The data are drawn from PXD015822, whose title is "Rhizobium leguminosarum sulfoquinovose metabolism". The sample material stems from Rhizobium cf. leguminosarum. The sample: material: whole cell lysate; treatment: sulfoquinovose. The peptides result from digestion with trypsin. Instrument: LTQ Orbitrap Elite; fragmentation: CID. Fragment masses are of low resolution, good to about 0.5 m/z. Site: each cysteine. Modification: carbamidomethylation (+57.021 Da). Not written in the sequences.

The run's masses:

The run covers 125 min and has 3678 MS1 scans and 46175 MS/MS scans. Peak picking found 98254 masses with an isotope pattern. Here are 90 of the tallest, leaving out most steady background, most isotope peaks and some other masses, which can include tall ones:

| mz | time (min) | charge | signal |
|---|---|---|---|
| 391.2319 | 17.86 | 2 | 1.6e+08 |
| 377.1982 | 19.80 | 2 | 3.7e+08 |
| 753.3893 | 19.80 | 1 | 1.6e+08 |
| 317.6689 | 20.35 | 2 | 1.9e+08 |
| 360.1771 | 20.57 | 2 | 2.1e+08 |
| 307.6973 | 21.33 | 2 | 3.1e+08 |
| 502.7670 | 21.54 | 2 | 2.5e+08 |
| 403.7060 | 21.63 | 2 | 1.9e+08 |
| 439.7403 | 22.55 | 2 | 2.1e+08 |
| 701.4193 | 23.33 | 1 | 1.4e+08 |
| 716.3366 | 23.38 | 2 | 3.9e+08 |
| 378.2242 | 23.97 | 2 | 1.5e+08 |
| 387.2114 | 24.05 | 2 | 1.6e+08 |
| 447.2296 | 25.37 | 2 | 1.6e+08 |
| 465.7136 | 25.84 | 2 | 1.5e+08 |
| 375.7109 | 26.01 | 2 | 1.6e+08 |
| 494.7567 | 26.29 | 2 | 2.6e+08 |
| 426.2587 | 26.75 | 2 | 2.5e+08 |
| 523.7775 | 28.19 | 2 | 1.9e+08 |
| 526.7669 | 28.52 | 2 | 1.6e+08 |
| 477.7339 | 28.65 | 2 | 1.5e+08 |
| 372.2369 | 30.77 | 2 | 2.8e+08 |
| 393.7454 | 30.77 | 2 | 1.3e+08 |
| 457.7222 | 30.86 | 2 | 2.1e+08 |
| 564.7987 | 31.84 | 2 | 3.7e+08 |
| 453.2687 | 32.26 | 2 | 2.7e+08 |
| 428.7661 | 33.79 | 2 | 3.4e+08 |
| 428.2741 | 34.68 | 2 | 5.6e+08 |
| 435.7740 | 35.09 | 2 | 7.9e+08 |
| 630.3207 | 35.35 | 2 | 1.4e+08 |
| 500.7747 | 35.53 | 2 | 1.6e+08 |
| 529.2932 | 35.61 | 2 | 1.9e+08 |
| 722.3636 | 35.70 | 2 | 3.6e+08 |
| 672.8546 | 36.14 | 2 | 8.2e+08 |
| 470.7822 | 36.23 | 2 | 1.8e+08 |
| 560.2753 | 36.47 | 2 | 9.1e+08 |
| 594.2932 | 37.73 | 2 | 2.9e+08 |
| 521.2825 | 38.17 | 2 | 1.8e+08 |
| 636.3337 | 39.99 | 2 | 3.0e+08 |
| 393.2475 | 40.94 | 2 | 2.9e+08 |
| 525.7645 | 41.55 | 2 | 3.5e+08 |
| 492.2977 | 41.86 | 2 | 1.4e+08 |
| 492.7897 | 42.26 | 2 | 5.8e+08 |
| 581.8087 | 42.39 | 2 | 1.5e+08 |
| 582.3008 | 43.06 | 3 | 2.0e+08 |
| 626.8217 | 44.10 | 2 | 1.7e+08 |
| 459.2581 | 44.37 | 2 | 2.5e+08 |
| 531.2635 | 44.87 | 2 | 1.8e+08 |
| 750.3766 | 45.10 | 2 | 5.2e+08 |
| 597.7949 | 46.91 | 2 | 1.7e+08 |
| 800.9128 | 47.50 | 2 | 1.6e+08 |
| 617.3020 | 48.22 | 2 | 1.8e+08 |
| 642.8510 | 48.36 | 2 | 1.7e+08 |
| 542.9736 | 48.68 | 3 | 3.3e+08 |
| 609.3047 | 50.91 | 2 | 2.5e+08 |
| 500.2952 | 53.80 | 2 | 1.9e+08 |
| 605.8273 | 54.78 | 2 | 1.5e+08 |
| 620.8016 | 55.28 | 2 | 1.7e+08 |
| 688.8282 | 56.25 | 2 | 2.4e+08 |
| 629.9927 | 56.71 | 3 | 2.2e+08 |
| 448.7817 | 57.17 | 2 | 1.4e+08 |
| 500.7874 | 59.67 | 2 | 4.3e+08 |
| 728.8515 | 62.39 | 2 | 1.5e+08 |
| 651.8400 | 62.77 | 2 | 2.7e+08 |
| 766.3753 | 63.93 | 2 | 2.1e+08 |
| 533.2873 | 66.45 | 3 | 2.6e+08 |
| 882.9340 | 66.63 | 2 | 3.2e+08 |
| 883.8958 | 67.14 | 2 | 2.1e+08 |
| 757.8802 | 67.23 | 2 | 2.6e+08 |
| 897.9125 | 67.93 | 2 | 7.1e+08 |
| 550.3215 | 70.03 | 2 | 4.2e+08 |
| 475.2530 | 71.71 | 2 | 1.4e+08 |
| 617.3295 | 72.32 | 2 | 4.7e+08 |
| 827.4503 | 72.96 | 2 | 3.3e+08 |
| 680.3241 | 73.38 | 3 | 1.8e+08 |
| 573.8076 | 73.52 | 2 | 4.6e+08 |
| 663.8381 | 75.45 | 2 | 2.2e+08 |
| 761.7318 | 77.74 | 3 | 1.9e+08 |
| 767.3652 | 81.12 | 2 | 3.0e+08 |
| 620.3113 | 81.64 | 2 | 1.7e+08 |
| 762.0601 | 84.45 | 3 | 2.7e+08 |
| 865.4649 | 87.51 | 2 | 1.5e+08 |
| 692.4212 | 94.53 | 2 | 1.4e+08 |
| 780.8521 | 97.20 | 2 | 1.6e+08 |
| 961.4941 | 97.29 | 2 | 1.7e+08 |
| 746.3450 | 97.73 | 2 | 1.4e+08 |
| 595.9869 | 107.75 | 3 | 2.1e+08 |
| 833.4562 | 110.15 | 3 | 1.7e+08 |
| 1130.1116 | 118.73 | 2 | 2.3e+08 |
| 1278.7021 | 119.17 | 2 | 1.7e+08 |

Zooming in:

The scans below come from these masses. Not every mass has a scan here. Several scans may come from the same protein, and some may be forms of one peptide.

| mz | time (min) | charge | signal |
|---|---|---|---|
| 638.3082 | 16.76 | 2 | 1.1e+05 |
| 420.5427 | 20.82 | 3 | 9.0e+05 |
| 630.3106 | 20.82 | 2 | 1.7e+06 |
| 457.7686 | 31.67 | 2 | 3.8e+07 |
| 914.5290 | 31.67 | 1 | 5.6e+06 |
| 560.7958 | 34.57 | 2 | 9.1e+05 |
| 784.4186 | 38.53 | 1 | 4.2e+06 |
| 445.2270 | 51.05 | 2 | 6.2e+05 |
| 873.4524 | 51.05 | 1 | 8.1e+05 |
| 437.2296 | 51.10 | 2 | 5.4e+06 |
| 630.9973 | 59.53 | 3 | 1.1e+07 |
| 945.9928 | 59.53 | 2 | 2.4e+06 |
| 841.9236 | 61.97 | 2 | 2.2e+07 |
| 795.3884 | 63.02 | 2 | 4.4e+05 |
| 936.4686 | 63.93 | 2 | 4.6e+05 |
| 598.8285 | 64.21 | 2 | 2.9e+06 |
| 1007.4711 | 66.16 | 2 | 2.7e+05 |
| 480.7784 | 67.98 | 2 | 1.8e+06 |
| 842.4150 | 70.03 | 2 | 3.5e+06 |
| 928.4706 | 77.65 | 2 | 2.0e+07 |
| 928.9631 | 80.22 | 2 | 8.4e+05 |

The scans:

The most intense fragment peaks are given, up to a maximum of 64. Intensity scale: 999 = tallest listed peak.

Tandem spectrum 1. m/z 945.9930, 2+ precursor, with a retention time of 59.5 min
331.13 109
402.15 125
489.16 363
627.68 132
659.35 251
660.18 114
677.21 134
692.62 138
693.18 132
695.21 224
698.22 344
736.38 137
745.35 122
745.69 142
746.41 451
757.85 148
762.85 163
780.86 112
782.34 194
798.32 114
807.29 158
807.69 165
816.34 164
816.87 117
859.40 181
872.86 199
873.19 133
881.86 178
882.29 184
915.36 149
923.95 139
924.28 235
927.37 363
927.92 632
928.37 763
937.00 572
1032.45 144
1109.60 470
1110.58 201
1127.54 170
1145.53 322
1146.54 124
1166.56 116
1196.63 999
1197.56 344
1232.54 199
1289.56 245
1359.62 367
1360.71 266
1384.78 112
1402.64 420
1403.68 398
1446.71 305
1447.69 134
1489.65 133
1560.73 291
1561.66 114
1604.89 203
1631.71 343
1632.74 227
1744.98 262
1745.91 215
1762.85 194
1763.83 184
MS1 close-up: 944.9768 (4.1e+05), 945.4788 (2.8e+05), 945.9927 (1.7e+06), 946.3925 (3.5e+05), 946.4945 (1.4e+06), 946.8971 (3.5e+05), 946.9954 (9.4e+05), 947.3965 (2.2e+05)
Peptide call: KGTGTSYSYSLSGISAALK 99%
Protein: Uncharacterized protein (BMW22_23130, A0A1L3ZHC1, Rhizobium leguminosarum)
Peak identities:
y3 331.13
y4 402.15
y5 489.16
y7 659.35
y7 13C 660.18
b7-H2O 677.21
b7 695.21
b15²⁺ 745.35
y8 746.41
b16²⁺ 780.86
b8 782.34
b17²⁺ 816.34
y9 859.40
b18²⁺ or y18-H2O²⁺ 872.86
y18²⁺ 881.86
b9-H2O 927.37
b9-NH3 928.37
parent-H2O²⁺ 937.00
b10 1032.45
y11 1109.60
y11 13C 1110.58
b11-H2O 1127.54
b11 1145.53
b11 13C 1146.54
y12 1196.63
y12 13C 1197.56
b12 1232.54
b13 1289.56
y13 1359.62
y13 13C 1360.71
b14 1402.64
b14 13C 1403.68
y14 1446.71
y14 13C 1447.69
b15 1489.65
b16 1560.73
b16 13C 1561.66
y16 1604.89
b17 1631.71
b17 13C 1632.74
y18 1762.85
y18 13C 1763.83

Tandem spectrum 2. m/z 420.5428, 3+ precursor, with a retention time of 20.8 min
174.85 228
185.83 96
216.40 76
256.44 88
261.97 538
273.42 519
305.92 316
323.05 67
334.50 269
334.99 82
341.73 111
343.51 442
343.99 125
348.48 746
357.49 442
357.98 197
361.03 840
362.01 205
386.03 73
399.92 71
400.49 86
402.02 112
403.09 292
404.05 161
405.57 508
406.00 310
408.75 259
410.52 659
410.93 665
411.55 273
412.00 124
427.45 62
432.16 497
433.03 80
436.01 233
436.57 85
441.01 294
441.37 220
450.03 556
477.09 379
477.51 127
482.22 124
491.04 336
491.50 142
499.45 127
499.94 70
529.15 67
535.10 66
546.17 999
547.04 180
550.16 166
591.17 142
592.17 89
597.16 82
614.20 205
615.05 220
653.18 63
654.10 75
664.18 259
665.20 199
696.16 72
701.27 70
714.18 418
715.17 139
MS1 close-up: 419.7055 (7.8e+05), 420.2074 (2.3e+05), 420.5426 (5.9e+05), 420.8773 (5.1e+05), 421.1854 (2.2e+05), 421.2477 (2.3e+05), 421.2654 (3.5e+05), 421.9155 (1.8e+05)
Peptide call: TGHSMTVNAVSR 99%
Protein: Uncharacterized protein (BMW22_23130, A0A1L3ZHC1, Rhizobium leguminosarum)
Peak identities:
y1 174.85
y4²⁺ 216.40
y2 261.97
y6²⁺ 323.05
b7²⁺ 357.49
y3 361.03
y3 13C 362.01
y4 432.16
y4 13C 433.03
b9²⁺ 450.03
y5-NH3 529.15
y5 546.17
y5 13C 547.04
b6 615.05
b7-H2O 696.16
b7 714.18
b7 13C 715.17

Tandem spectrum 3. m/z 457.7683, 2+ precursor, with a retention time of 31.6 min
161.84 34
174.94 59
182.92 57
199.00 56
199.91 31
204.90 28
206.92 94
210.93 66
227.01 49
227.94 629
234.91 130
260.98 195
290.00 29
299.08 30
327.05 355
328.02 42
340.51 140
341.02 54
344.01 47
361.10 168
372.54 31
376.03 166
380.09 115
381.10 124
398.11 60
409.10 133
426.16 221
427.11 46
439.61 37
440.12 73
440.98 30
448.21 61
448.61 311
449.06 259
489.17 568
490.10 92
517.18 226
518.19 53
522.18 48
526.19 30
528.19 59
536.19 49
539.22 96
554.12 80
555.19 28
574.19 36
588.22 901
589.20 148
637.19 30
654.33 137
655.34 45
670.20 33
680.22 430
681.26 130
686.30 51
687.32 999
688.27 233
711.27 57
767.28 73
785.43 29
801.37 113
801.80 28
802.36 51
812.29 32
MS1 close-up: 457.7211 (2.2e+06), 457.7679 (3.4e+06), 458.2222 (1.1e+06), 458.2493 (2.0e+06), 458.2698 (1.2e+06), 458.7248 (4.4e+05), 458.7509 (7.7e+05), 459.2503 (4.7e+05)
Peptide call: INVVIDNK 99%
Protein: Uncharacterized protein (BMW22_23130, A0A1L3ZHC1, Rhizobium leguminosarum)
Peak identities:
b2-NH3 210.93
b2 227.94
y2 260.98
a3 299.08
b3 327.05
y3 376.03
b4-NH3 409.10
b4 426.16
b4 13C 427.11
parent-H2O²⁺ 448.61
y4 489.17
y4 13C 490.10
b5-NH3 522.18
b5 539.22
y5 588.22
y5 13C 589.20
b6-NH3 637.19
b6 654.33
b6 13C 655.34
y6 687.32
y6 13C 688.27
y7 801.37

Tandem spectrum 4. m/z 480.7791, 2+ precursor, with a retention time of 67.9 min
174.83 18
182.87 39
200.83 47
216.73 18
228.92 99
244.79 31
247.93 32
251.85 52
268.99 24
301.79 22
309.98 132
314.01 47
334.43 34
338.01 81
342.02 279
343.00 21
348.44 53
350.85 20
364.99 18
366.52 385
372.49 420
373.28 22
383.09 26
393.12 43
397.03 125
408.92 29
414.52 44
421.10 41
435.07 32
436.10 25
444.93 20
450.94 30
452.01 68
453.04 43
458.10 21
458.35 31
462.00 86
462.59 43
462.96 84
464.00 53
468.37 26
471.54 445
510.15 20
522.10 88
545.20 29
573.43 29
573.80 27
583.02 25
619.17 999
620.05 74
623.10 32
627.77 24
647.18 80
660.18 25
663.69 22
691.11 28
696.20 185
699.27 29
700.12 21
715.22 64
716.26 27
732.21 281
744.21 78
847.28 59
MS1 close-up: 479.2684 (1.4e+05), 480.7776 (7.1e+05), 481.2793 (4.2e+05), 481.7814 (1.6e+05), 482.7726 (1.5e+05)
Peptide call: LDLPALYR 99%
Protein: MFS transporter (A4A59_14365, A0A154IKT5, Rhizobium leguminosarum)
Peak identities:
b2 228.92
y5²⁺ 309.98
a3 314.01
y2 338.01
b3 342.02
y6²⁺ 366.52
b4-H2O 421.10
parent-H2O²⁺ 471.54
b5 510.15
y4 522.10
y5 619.17
y5 13C 620.05
y6-NH3 715.22
y6-NH3 13C 716.26
y6 732.21
y7 847.28

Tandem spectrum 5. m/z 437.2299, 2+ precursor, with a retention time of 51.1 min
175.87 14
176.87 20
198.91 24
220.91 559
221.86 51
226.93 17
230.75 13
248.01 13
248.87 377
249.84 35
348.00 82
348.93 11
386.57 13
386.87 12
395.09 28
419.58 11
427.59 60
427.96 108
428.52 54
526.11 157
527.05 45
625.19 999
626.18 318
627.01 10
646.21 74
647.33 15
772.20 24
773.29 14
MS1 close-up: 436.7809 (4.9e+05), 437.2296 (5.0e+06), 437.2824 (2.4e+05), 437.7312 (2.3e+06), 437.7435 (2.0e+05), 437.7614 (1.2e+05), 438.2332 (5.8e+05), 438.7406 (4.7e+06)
Peptide call: TFVMFTK 99%
Protein: Uncharacterized protein (BMW22_23130, A0A1L3ZHC1, Rhizobium leguminosarum)
Peak identities:
a2 220.91
y2 248.01
b2 248.87
b3 348.00
y3 395.09
parent-H2O²⁺ 427.96
y4 526.11
y4 13C 527.05
y5 625.19
y6 772.20
y6 13C 773.29

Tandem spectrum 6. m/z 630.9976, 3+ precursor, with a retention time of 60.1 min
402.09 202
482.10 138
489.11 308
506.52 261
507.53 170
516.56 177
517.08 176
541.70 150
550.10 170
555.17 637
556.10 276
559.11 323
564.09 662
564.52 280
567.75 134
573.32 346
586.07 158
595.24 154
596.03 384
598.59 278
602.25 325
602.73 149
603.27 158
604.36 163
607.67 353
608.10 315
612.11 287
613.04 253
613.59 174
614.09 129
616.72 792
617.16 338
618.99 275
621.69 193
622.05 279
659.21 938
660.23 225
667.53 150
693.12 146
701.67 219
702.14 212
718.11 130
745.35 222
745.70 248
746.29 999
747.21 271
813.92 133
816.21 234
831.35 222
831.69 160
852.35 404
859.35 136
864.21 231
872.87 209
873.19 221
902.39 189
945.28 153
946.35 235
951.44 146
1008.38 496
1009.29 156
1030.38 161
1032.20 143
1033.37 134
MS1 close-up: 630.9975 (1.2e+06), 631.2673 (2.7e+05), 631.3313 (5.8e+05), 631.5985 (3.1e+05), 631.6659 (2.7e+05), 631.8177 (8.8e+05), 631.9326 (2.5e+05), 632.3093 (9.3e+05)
Same neutral mass as scan 1, in a different charge state. Shared peaks include scan 1's b10, b15²⁺, b17²⁺, y4, y5, y7, y8 and y9.
Peptide call: KGTGTSYSYSLSGISAALK 99%
Protein: Uncharacterized protein (BMW22_23130, A0A1L3ZHC1, Rhizobium leguminosarum)
Peak identities:
y4 402.09
y5 489.11
b10²⁺ 516.56
y11²⁺ 555.17
b11²⁺ 573.32
y6 602.25
b12²⁺ 616.72
y7 659.21
y7 13C 660.23
b14²⁺ 701.67
b15²⁺ 745.35
y8 746.29
y8 13C 747.21
b17²⁺ 816.21
y9 859.35
b18²⁺ or y18-H2O²⁺ 872.87
b9 945.28
y10 946.35
b10 1032.20

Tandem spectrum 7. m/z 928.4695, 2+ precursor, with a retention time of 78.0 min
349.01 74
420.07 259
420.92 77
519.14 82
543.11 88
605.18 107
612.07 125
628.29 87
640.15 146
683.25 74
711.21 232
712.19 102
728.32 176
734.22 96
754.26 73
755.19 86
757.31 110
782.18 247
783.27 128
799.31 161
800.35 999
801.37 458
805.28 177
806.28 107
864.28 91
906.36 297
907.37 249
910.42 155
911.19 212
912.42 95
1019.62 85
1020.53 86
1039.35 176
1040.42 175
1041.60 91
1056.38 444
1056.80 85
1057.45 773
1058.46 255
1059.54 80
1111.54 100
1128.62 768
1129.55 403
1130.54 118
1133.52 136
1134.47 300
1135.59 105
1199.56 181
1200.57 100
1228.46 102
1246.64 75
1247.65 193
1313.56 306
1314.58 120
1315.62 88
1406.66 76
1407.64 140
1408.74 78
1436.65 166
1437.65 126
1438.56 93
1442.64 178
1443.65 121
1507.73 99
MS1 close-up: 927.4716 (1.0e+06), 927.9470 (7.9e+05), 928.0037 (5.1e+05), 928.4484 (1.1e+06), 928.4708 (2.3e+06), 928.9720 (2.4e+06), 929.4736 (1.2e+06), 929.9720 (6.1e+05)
Peptide call: AGWVENAAQEPALVAAMK 99%
Protein: Uncharacterized protein (BMW22_23130, A0A1L3ZHC1, Rhizobium leguminosarum)
Peak identities:
y3 349.01
y4 420.07
y4 13C 420.92
y5 519.14
b5 543.11
b6-NH3 640.15
b7-NH3 711.21
b7-NH3 13C 712.19
b7 728.32
b8-NH3 782.18
b8-NH3 13C 783.27
b8 799.31
y8 800.35
y8 13C 801.37
y16²⁺ 864.28
b10-NH3 1039.35
b10 1056.38
y10 1057.45
y10 13C 1058.46
y11-NH3 1111.54
y11 1128.62
y11 13C 1129.55
y12 1199.56
y12 13C 1200.57
y13 1313.56
y13 13C 1314.58
b14 1436.65
b14 13C 1437.65
y14 1442.64
y14 13C 1443.65
b15 1507.73

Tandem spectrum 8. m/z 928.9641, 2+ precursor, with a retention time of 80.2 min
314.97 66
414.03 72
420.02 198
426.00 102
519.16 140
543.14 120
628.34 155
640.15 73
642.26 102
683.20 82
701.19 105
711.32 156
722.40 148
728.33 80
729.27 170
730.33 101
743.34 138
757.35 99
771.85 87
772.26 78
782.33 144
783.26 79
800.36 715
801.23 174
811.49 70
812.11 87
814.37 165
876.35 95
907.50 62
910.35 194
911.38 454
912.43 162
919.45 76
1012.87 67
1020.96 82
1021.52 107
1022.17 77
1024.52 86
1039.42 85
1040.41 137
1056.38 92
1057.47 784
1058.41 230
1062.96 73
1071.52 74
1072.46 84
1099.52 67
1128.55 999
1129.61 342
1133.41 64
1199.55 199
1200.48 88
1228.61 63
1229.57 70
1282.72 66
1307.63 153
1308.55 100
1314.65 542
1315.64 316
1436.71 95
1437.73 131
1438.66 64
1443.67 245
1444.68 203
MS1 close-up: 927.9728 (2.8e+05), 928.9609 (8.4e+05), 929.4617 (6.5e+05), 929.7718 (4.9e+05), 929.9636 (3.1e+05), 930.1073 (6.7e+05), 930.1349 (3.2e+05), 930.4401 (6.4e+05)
Against scan 7, the neutral mass is about 0.99 Da heavier. Shared peaks include that scan's b5, b7, y4, y5 and y8.
Peptide call: AGWVENAAQ(+0.98)EPALVAAMK 85% or AGWVEN(+0.98)AAQEPALVAAMK 10%
The fragments leave the site open.
Protein: Uncharacterized protein (BMW22_23130, A0A1L3ZHC1, Rhizobium leguminosarum)
Peak identities for the first candidate:
b3 314.97
b4 414.03
y4 420.02
y5 519.16
b5 543.14
b6-NH3 640.15
b7-NH3 711.32
y14²⁺ 722.40
b7 728.33
y15²⁺ 771.85
b8-NH3 or y8-H2O 782.33
y8 800.36
y8 13C 801.23
b9-H2O 910.35
b9-NH3 or y9-H2O 911.38
b10-H2O 1039.42
b10-NH3 or y10-H2O 1040.41
b10 1057.47
y13 1314.65
y13 13C 1315.64
b14 1437.73
b14 13C 1438.66
y14 1443.67
y14 13C 1444.68

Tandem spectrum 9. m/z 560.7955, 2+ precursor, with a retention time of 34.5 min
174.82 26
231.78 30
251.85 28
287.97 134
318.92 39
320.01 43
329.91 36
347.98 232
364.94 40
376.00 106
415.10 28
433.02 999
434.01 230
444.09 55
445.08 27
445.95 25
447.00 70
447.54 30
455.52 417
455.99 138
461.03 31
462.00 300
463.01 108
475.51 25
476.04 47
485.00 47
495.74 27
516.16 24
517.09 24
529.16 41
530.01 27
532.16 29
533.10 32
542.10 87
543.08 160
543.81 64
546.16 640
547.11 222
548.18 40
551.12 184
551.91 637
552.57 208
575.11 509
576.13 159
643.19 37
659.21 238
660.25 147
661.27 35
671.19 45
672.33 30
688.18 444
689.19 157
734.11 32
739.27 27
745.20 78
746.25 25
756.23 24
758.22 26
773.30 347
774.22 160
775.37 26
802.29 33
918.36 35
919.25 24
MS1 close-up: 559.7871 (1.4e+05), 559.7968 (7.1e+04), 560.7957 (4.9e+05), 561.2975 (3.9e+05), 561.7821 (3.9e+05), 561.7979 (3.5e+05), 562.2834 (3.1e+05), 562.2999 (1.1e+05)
Peptide call: (-17.03)-QVHNLIGGSGR 99%
Protein: Ala-tRNA(Pro) deacylase (GGE16_003809, A0AAE2MMT8, Rhizobium leguminosarum)
Peak identities:
y1 174.82
b5²⁺ 287.97
y3 318.92
a3 320.01
b3 347.98
y4 376.00
y5-H2O 415.10
y5 433.02
b4-H2O 444.09
y9²⁺ 455.52
b4 462.00
b4 13C 463.01
y6-NH3 529.16
y6 546.16
y6 13C 547.11
parent-H2O²⁺ 551.91
parent-NH3²⁺ 552.57
b5 575.11
b5 13C 576.13
y7 659.21
b6-NH3 671.19
b6 688.18
b6 13C 689.19
b7 745.20
b7 13C 746.25
y8-NH3 756.23
y8 773.30
y8 13C 774.22
b8 802.29

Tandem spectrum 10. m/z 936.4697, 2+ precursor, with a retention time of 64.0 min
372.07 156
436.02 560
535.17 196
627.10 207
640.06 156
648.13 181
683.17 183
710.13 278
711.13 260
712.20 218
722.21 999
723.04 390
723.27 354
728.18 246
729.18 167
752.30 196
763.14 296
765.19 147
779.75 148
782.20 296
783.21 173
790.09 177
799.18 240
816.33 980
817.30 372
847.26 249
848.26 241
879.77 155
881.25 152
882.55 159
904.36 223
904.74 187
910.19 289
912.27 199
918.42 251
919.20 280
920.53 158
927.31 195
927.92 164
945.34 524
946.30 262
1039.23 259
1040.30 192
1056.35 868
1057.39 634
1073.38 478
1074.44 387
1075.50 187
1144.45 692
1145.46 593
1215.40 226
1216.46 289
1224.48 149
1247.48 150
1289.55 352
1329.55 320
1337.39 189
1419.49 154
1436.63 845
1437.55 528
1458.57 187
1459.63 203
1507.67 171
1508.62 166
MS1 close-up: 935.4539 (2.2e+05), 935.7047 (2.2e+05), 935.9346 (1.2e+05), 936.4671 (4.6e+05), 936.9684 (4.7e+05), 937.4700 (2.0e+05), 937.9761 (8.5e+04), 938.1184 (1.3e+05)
Relative to scan 7, the neutral mass is about 16.00 Da heavier. Recurring here: that scan's b7, b8, b10, b14 and b15. Moved by the same mass: that scan's y4 to 436.02, y5 to 535.17, y8 to 816.33, y10 to 1073.38, y11 to 1144.45.
Peptide call: AGWVENAAQEPALVAAM(+15.99)K 99%
Protein: Uncharacterized protein (BMW22_23130, A0A1L3ZHC1, Rhizobium leguminosarum)
Peak identities:
y4 436.02
y5 535.17
b6-NH3 640.06
y6 648.13
b7-H2O 710.13
b7 728.18
b8-NH3 782.20
b8-NH3 13C 783.21
b8 799.18
y8 816.33
y8 13C 817.30
b9-NH3 910.19
y9 945.34
y9 13C 946.30
b10-NH3 1039.23
b10-NH3 13C 1040.30
b10 1056.35
b10 13C 1057.39
y10 1073.38
y10 13C 1074.44
y11 1144.45
y11 13C 1145.46
y12 1215.40
b12 1224.48
y13 1329.55
b13 1337.39
b14-NH3 1419.49
b14 1436.63
b14 13C 1437.55
y14 1458.57
y14 13C 1459.63
b15 1507.67
b15 13C 1508.62

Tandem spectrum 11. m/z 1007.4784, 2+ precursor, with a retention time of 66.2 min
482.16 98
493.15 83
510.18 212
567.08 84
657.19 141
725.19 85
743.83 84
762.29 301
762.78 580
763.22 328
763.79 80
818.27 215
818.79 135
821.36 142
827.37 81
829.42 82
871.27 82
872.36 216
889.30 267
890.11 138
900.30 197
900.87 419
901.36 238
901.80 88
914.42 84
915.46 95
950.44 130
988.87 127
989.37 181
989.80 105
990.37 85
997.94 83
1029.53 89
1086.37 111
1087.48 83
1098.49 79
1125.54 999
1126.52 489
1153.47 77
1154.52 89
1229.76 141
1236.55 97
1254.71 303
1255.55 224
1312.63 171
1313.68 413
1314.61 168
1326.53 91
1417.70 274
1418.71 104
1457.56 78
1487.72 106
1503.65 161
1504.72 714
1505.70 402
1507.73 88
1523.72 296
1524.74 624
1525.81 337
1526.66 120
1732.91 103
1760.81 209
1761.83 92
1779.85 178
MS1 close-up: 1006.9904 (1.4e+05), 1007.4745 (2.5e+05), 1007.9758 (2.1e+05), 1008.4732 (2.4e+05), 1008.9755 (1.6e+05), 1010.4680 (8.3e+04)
Peptide call: PGQNISYEPQAMMGYTVK 90%
Protein: Uncharacterized protein (BMW22_23130, A0A1L3ZHC1, Rhizobium leguminosarum)
Peak identities:
a5 482.16
b5-NH3 or y4-NH3 493.15
y4 or b5 510.18
y5 567.08
y7 829.42
b8-H2O 871.27
b8-NH3 872.36
b8 889.30
b8 13C 890.11
y8 900.30
y10 1125.54
y10 13C 1126.52
y11-H2O 1236.55
y11 1254.71
y11 13C 1255.55
y12 1417.70
y12 13C 1418.71
b14-NH3 or y13-NH3 1487.72
y13 1504.72
y13 13C 1505.70

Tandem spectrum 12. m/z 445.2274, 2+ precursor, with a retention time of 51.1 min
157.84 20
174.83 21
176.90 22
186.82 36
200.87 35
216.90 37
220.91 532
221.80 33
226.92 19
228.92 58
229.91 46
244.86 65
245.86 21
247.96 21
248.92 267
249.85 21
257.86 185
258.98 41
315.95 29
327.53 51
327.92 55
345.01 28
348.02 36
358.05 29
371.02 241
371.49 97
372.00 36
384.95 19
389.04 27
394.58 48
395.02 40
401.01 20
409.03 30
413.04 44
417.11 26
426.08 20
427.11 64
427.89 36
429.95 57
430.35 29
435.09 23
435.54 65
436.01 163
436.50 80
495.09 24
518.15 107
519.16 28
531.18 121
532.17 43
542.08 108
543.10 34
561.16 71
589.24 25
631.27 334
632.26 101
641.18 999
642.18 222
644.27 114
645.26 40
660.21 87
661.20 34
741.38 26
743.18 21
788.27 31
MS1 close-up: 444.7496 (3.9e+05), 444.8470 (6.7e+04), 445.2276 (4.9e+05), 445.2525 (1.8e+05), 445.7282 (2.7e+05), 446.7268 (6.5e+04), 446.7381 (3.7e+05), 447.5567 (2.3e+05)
Relative to scan 5, the neutral mass is about 16.00 Da heavier. Shared peaks include that scan's b2, b3, y2 and y3. Moved by the same mass: scan 5's y4 to 542.08, y5 to 641.18, y6 to 788.27.
Peptide call: TFVM(+15.99)FTK 98%
Protein: Uncharacterized protein (BMW22_23130, A0A1L3ZHC1, Rhizobium leguminosarum)
Peak identities:
a2 220.91
y2 247.96
b2 248.92
b3 348.02
y3 395.02
parent-H2O²⁺ 436.01
b4 495.09
y4 542.08
y4 13C 543.10
y5 641.18
b6 743.18
y6 788.27

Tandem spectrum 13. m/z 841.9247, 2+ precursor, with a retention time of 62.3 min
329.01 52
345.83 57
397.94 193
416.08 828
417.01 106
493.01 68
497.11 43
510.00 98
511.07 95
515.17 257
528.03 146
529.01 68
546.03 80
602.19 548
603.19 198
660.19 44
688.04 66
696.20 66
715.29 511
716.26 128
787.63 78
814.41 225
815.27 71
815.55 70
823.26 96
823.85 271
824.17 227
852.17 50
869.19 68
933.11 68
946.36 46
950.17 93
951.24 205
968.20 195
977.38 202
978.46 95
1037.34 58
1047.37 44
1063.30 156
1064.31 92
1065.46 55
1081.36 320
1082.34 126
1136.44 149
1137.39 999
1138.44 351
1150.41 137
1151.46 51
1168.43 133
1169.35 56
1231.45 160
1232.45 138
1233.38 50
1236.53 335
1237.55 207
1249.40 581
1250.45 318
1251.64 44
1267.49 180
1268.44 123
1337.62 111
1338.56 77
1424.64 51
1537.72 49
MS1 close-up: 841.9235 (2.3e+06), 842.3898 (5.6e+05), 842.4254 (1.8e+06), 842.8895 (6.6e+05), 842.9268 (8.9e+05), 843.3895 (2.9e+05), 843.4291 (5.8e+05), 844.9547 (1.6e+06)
Peptide call: SGNSTVCYVLSVPTAK 99%
Protein: Uncharacterized protein (BMW22_23130, A0A1L3ZHC1, Rhizobium leguminosarum)
Peak identities:
b4-NH3 329.01
y4 416.08
y4 13C 417.01
y5-H2O 497.11
y5 515.17
b6-H2O 528.03
b6 546.03
y6 602.19
y6 13C 603.19
y12-H2O²⁺ 660.19
b7-H2O 688.04
y7 715.29
y7 13C 716.26
y8 814.41
y8 13C 815.27
b8-NH3 852.17
b8 869.19
b9-H2O 950.17
b9-NH3 951.24
b9 968.20
y9 977.38
y9 13C 978.46
b10-H2O 1063.30
b10 1081.36
b10 13C 1082.34
y10 1137.39
y10 13C 1138.44
b11-H2O 1150.41
b11 1168.43
b11 13C 1169.35
y11 1236.53
y11 13C 1237.55
b12-H2O 1249.40
b12-H2O 13C 1250.45
b12 1267.49
b12 13C 1268.44
y12 1337.62
y12 13C 1338.56
y13 1424.64

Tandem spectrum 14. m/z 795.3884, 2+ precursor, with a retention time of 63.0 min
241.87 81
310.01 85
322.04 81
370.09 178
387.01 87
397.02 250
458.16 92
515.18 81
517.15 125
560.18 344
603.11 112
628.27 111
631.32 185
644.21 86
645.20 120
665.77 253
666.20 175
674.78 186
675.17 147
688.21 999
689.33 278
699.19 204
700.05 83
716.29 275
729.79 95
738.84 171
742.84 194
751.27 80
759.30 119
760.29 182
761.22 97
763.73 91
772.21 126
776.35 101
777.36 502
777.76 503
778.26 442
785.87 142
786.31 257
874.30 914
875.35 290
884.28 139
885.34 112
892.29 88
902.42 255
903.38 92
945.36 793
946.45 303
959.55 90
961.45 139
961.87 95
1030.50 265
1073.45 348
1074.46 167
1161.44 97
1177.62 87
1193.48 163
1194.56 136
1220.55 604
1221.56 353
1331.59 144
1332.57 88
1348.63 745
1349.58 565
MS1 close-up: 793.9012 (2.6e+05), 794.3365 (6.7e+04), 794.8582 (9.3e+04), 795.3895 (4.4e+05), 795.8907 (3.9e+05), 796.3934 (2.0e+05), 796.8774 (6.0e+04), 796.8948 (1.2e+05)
Peptide call: IQQFQAWGAYSYK 99%
Protein: Uncharacterized protein (BMW22_23130, A0A1L3ZHC1, Rhizobium leguminosarum)
Peak identities:
y2 310.01
b3 370.09
y3 397.02
b4 517.15
y4 560.18
b5-NH3 628.27
y5 631.32
b5 645.20
y11²⁺ 674.78
y6 688.21
y6 13C 689.33
b6-NH3 699.19
b6-NH3 13C 700.05
b6 716.29
y12²⁺ 738.84
parent-H2O²⁺ 786.31
y7 874.30
y7 13C 875.35
b7-H2O 884.28
b7 902.42
b7 13C 903.38
y8 945.36
y8 13C 946.45
b8 959.55
b9 1030.50
y9 1073.45
y9 13C 1074.46
b10 1193.48
b10 13C 1194.56
y10 1220.55
y10 13C 1221.56
y11-NH3 1331.59
y11-NH3 13C 1332.57
y11 1348.63
y11 13C 1349.58

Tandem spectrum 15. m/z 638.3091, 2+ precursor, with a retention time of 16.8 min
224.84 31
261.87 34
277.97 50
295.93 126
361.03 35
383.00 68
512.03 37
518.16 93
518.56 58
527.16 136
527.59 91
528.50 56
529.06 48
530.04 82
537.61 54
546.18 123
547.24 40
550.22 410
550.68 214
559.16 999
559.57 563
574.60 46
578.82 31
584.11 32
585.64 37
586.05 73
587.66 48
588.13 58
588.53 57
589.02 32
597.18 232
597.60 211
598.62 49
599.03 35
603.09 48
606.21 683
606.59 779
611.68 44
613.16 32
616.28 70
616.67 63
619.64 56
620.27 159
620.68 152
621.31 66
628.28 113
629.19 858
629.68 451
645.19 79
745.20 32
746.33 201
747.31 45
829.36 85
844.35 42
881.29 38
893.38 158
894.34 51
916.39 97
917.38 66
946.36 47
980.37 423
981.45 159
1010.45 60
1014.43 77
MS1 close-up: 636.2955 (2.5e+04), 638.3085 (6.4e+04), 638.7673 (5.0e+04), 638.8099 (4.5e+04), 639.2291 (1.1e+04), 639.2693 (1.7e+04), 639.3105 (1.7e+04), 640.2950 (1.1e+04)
Peptide call: TGHSM(+15.99)TVNAVSR 99%
Protein: Uncharacterized protein (BMW22_23130, A0A1L3ZHC1, Rhizobium leguminosarum)
Peak identities:
b3-H2O 277.97
b3 295.93
y3 361.03
b4 383.00
b5-H2O 512.03
b5 530.04
y5 546.18
y5 13C 547.24
y10-H2O²⁺ 550.22
y10²⁺ 559.16
y11²⁺ 587.66
b6-H2O 613.16
y6-NH3 628.28
parent-H2O²⁺ 629.19
y6 645.19
y7 746.33
y7 13C 747.31
b8 844.35
y8 893.38
y8 13C 894.34
y9 980.37
y9 13C 981.45
b10 1014.43

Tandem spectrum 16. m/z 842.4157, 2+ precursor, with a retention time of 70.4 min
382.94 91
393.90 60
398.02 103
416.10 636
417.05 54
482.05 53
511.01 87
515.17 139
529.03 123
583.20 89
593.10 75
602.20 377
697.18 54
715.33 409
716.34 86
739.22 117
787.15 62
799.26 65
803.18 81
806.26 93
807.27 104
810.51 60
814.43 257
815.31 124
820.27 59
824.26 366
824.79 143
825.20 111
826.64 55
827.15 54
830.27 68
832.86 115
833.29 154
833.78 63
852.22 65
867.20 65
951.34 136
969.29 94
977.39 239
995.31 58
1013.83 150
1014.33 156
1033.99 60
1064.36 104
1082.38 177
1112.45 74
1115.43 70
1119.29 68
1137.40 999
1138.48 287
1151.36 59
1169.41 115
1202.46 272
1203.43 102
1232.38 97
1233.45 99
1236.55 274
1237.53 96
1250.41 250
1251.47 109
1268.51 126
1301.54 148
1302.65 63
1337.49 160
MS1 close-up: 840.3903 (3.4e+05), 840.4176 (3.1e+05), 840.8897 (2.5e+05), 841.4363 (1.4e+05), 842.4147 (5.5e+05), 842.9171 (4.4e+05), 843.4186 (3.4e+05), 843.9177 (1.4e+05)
Compared with scan 13, this peptide measures about 0.98 Da heavier. The peaks in common include that scan's y4, y5, y6, y7, y8, y9, y10 and y11.
Peptide call: SGN(+0.98)STVCYVLSVPTAK 95%
Protein: Uncharacterized protein (BMW22_23130, A0A1L3ZHC1, Rhizobium leguminosarum)
Peak identities:
y4 416.10
y4 13C 417.05
y5 515.17
b6-H2O 529.03
y6 602.20
y7 715.33
y7 13C 716.34
y8 814.43
y8 13C 815.31
parent-H2O²⁺ 833.29
b8-H2O 852.22
b9-H2O 951.34
b9 969.29
y9 977.39
b10-H2O 1064.36
b10 1082.38
y10 1137.40
y10 13C 1138.48
b11-H2O 1151.36
b11 1169.41
y11 1236.55
y11 13C 1237.53
b12-H2O 1250.41
b12 1268.51
y12 or a13 1337.49

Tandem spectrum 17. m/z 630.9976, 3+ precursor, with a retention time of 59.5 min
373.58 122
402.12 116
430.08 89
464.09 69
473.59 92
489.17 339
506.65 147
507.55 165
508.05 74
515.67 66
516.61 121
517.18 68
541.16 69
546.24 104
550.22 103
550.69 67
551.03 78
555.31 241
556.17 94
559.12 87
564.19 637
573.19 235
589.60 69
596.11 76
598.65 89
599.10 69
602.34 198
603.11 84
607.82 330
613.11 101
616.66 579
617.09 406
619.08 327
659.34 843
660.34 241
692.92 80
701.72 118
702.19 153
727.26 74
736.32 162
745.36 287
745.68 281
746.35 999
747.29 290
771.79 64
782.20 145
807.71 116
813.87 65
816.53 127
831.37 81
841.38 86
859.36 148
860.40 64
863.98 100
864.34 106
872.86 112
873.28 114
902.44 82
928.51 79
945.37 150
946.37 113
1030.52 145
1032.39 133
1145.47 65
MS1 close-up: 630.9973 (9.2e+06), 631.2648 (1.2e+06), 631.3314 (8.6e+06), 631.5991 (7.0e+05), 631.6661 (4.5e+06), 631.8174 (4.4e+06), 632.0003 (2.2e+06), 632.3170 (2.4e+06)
The same precursor as scan 6. The peaks in common include that scan's b17²⁺, y4, y5, y6, y7, y8, y9 and y11²⁺.
Peptide call: KGTGTSYSYSLSGISAALK 99%
Protein: Uncharacterized protein (BMW22_23130, A0A1L3ZHC1, Rhizobium leguminosarum)
Peak identities:
y4 402.12
y9²⁺ 430.08
y10²⁺ or b9²⁺ 473.59
y5 489.17
b10²⁺ 516.61
y11²⁺ 555.31
b11-H2O²⁺ 564.19
b11²⁺ 573.19
y12²⁺ 598.65
y6 602.34
b12-H2O²⁺ 607.82
b12²⁺ 616.66
y7 659.34
y7 13C 660.34
b14-H2O²⁺ 692.92
b14²⁺ 701.72
b15-H2O²⁺ 736.32
b15²⁺ 745.36
y8 746.35
y8 13C 747.29
b16-H2O²⁺ 771.79
b8 782.20
b17²⁺ 816.53
y9 859.36
y9 13C 860.40
b18-H2O²⁺ 863.98
b18²⁺ or y18-H2O²⁺ 872.86
y10-H2O 928.51
b9 945.37
b9 13C 946.37
b10 1032.39
b11 1145.47

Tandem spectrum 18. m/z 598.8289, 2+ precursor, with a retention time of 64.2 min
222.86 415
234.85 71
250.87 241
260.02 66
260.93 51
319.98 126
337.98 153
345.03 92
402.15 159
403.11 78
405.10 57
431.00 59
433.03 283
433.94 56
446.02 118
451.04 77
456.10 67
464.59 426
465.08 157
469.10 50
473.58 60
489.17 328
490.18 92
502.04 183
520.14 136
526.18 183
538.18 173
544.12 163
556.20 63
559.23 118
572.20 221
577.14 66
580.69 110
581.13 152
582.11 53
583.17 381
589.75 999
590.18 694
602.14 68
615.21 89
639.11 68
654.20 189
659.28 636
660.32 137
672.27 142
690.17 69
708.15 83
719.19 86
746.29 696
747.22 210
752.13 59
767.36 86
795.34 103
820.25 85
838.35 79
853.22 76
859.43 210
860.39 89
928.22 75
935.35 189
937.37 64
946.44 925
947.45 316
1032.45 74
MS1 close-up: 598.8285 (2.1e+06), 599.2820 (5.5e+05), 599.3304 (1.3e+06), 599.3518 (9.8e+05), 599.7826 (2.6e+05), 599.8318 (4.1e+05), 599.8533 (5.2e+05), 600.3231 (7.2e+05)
Relative to scan 6, the neutral mass is about 694.33 Da lighter. Recurring here: scan 6's y4, y5, y6, y7, y8, y9 and y10. Shifted by that mass: scan 6's b9 to 250.87 (b2 here), b10 to 337.98 (b3 here).
Peptide call: SYSLSGISAALK 99%
Protein: Uncharacterized protein (BMW22_23130, A0A1L3ZHC1, Rhizobium leguminosarum)
Peak identities:
a2 222.86
b2 250.87
y2 260.02
b3-H2O 319.98
b3 337.98
y4 402.15
b4-H2O 433.03
b4-H2O 13C 433.94
b4 451.04
y10²⁺ 473.58
y5 489.17
y5 13C 490.18
b5-H2O 520.14
b5 538.18
b6-H2O 577.14
parent-H2O²⁺ 589.75
y6 602.14
y7 659.28
y7 13C 660.32
b7-H2O 690.17
b7 708.15
y8 746.29
y8 13C 747.22
b8 795.34
a9 838.35
y9 859.43
y9 13C 860.39
b10 937.37
y10 946.44
y10 13C 947.45
b11-H2O 1032.45

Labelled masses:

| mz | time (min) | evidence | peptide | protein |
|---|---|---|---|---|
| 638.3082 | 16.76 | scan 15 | TGHSM(+15.99)TVNAVSR | Uncharacterized protein (A0A1L3ZHC1) |
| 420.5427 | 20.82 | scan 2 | TGHSMTVNAVSR | Uncharacterized protein (A0A1L3ZHC1) |
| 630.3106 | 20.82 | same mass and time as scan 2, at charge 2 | TGHSMTVNAVSR | Uncharacterized protein (A0A1L3ZHC1) |
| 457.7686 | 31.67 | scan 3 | INVVIDNK | Uncharacterized protein (A0A1L3ZHC1) |
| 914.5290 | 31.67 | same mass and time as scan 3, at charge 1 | INVVIDNK | Uncharacterized protein (A0A1L3ZHC1) |
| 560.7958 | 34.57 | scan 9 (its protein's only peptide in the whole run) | (-17.03)-QVHNLIGGSGR | Ala-tRNA(Pro) deacylase (A0AAE2MMT8) (rests on one peptide) |
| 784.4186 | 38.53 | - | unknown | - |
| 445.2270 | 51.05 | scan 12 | TFVM(+15.99)FTK | Uncharacterized protein (A0A1L3ZHC1) |
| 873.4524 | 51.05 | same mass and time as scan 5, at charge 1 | TFVMFTK | Uncharacterized protein (A0A1L3ZHC1) |
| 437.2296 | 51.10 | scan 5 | TFVMFTK | Uncharacterized protein (A0A1L3ZHC1) |
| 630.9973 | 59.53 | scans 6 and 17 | KGTGTSYSYSLSGISAALK | Uncharacterized protein (A0A1L3ZHC1) |
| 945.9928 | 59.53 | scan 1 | KGTGTSYSYSLSGISAALK | Uncharacterized protein (A0A1L3ZHC1) |
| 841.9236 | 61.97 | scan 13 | SGNSTVCYVLSVPTAK | Uncharacterized protein (A0A1L3ZHC1) |
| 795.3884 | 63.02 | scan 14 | IQQFQAWGAYSYK | Uncharacterized protein (A0A1L3ZHC1) |
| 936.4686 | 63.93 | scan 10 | AGWVENAAQEPALVAAM(+15.99)K | Uncharacterized protein (A0A1L3ZHC1) |
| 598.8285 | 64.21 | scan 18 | SYSLSGISAALK | Uncharacterized protein (A0A1L3ZHC1) |
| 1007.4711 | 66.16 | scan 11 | PGQNISYEPQAMMGYTVK | Uncharacterized protein (A0A1L3ZHC1) |
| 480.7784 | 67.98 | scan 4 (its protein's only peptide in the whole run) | LDLPALYR | MFS transporter (A0A154IKT5) (rests on one peptide) |
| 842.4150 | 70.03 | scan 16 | SGN(+0.98)STVCYVLSVPTAK | Uncharacterized protein (A0A1L3ZHC1) |
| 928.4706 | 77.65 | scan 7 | AGWVENAAQEPALVAAMK | Uncharacterized protein (A0A1L3ZHC1) |
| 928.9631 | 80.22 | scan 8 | AGWVENAAQ(+0.98)EPALVAAMK (site uncertain) | Uncharacterized protein (A0A1L3ZHC1) |

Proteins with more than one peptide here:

- Scans 1, 2, 3, 5, 6, 7, 8, 10, 11, 12, 13, 14, 15, 16, 17 and 18: 9 peptides of Uncharacterized protein (BMW22_23130, A0A1L3ZHC1, Rhizobium leguminosarum). These scans cover residues 30-58, 76-93, 98-112 and 115-163 of its 169 residues.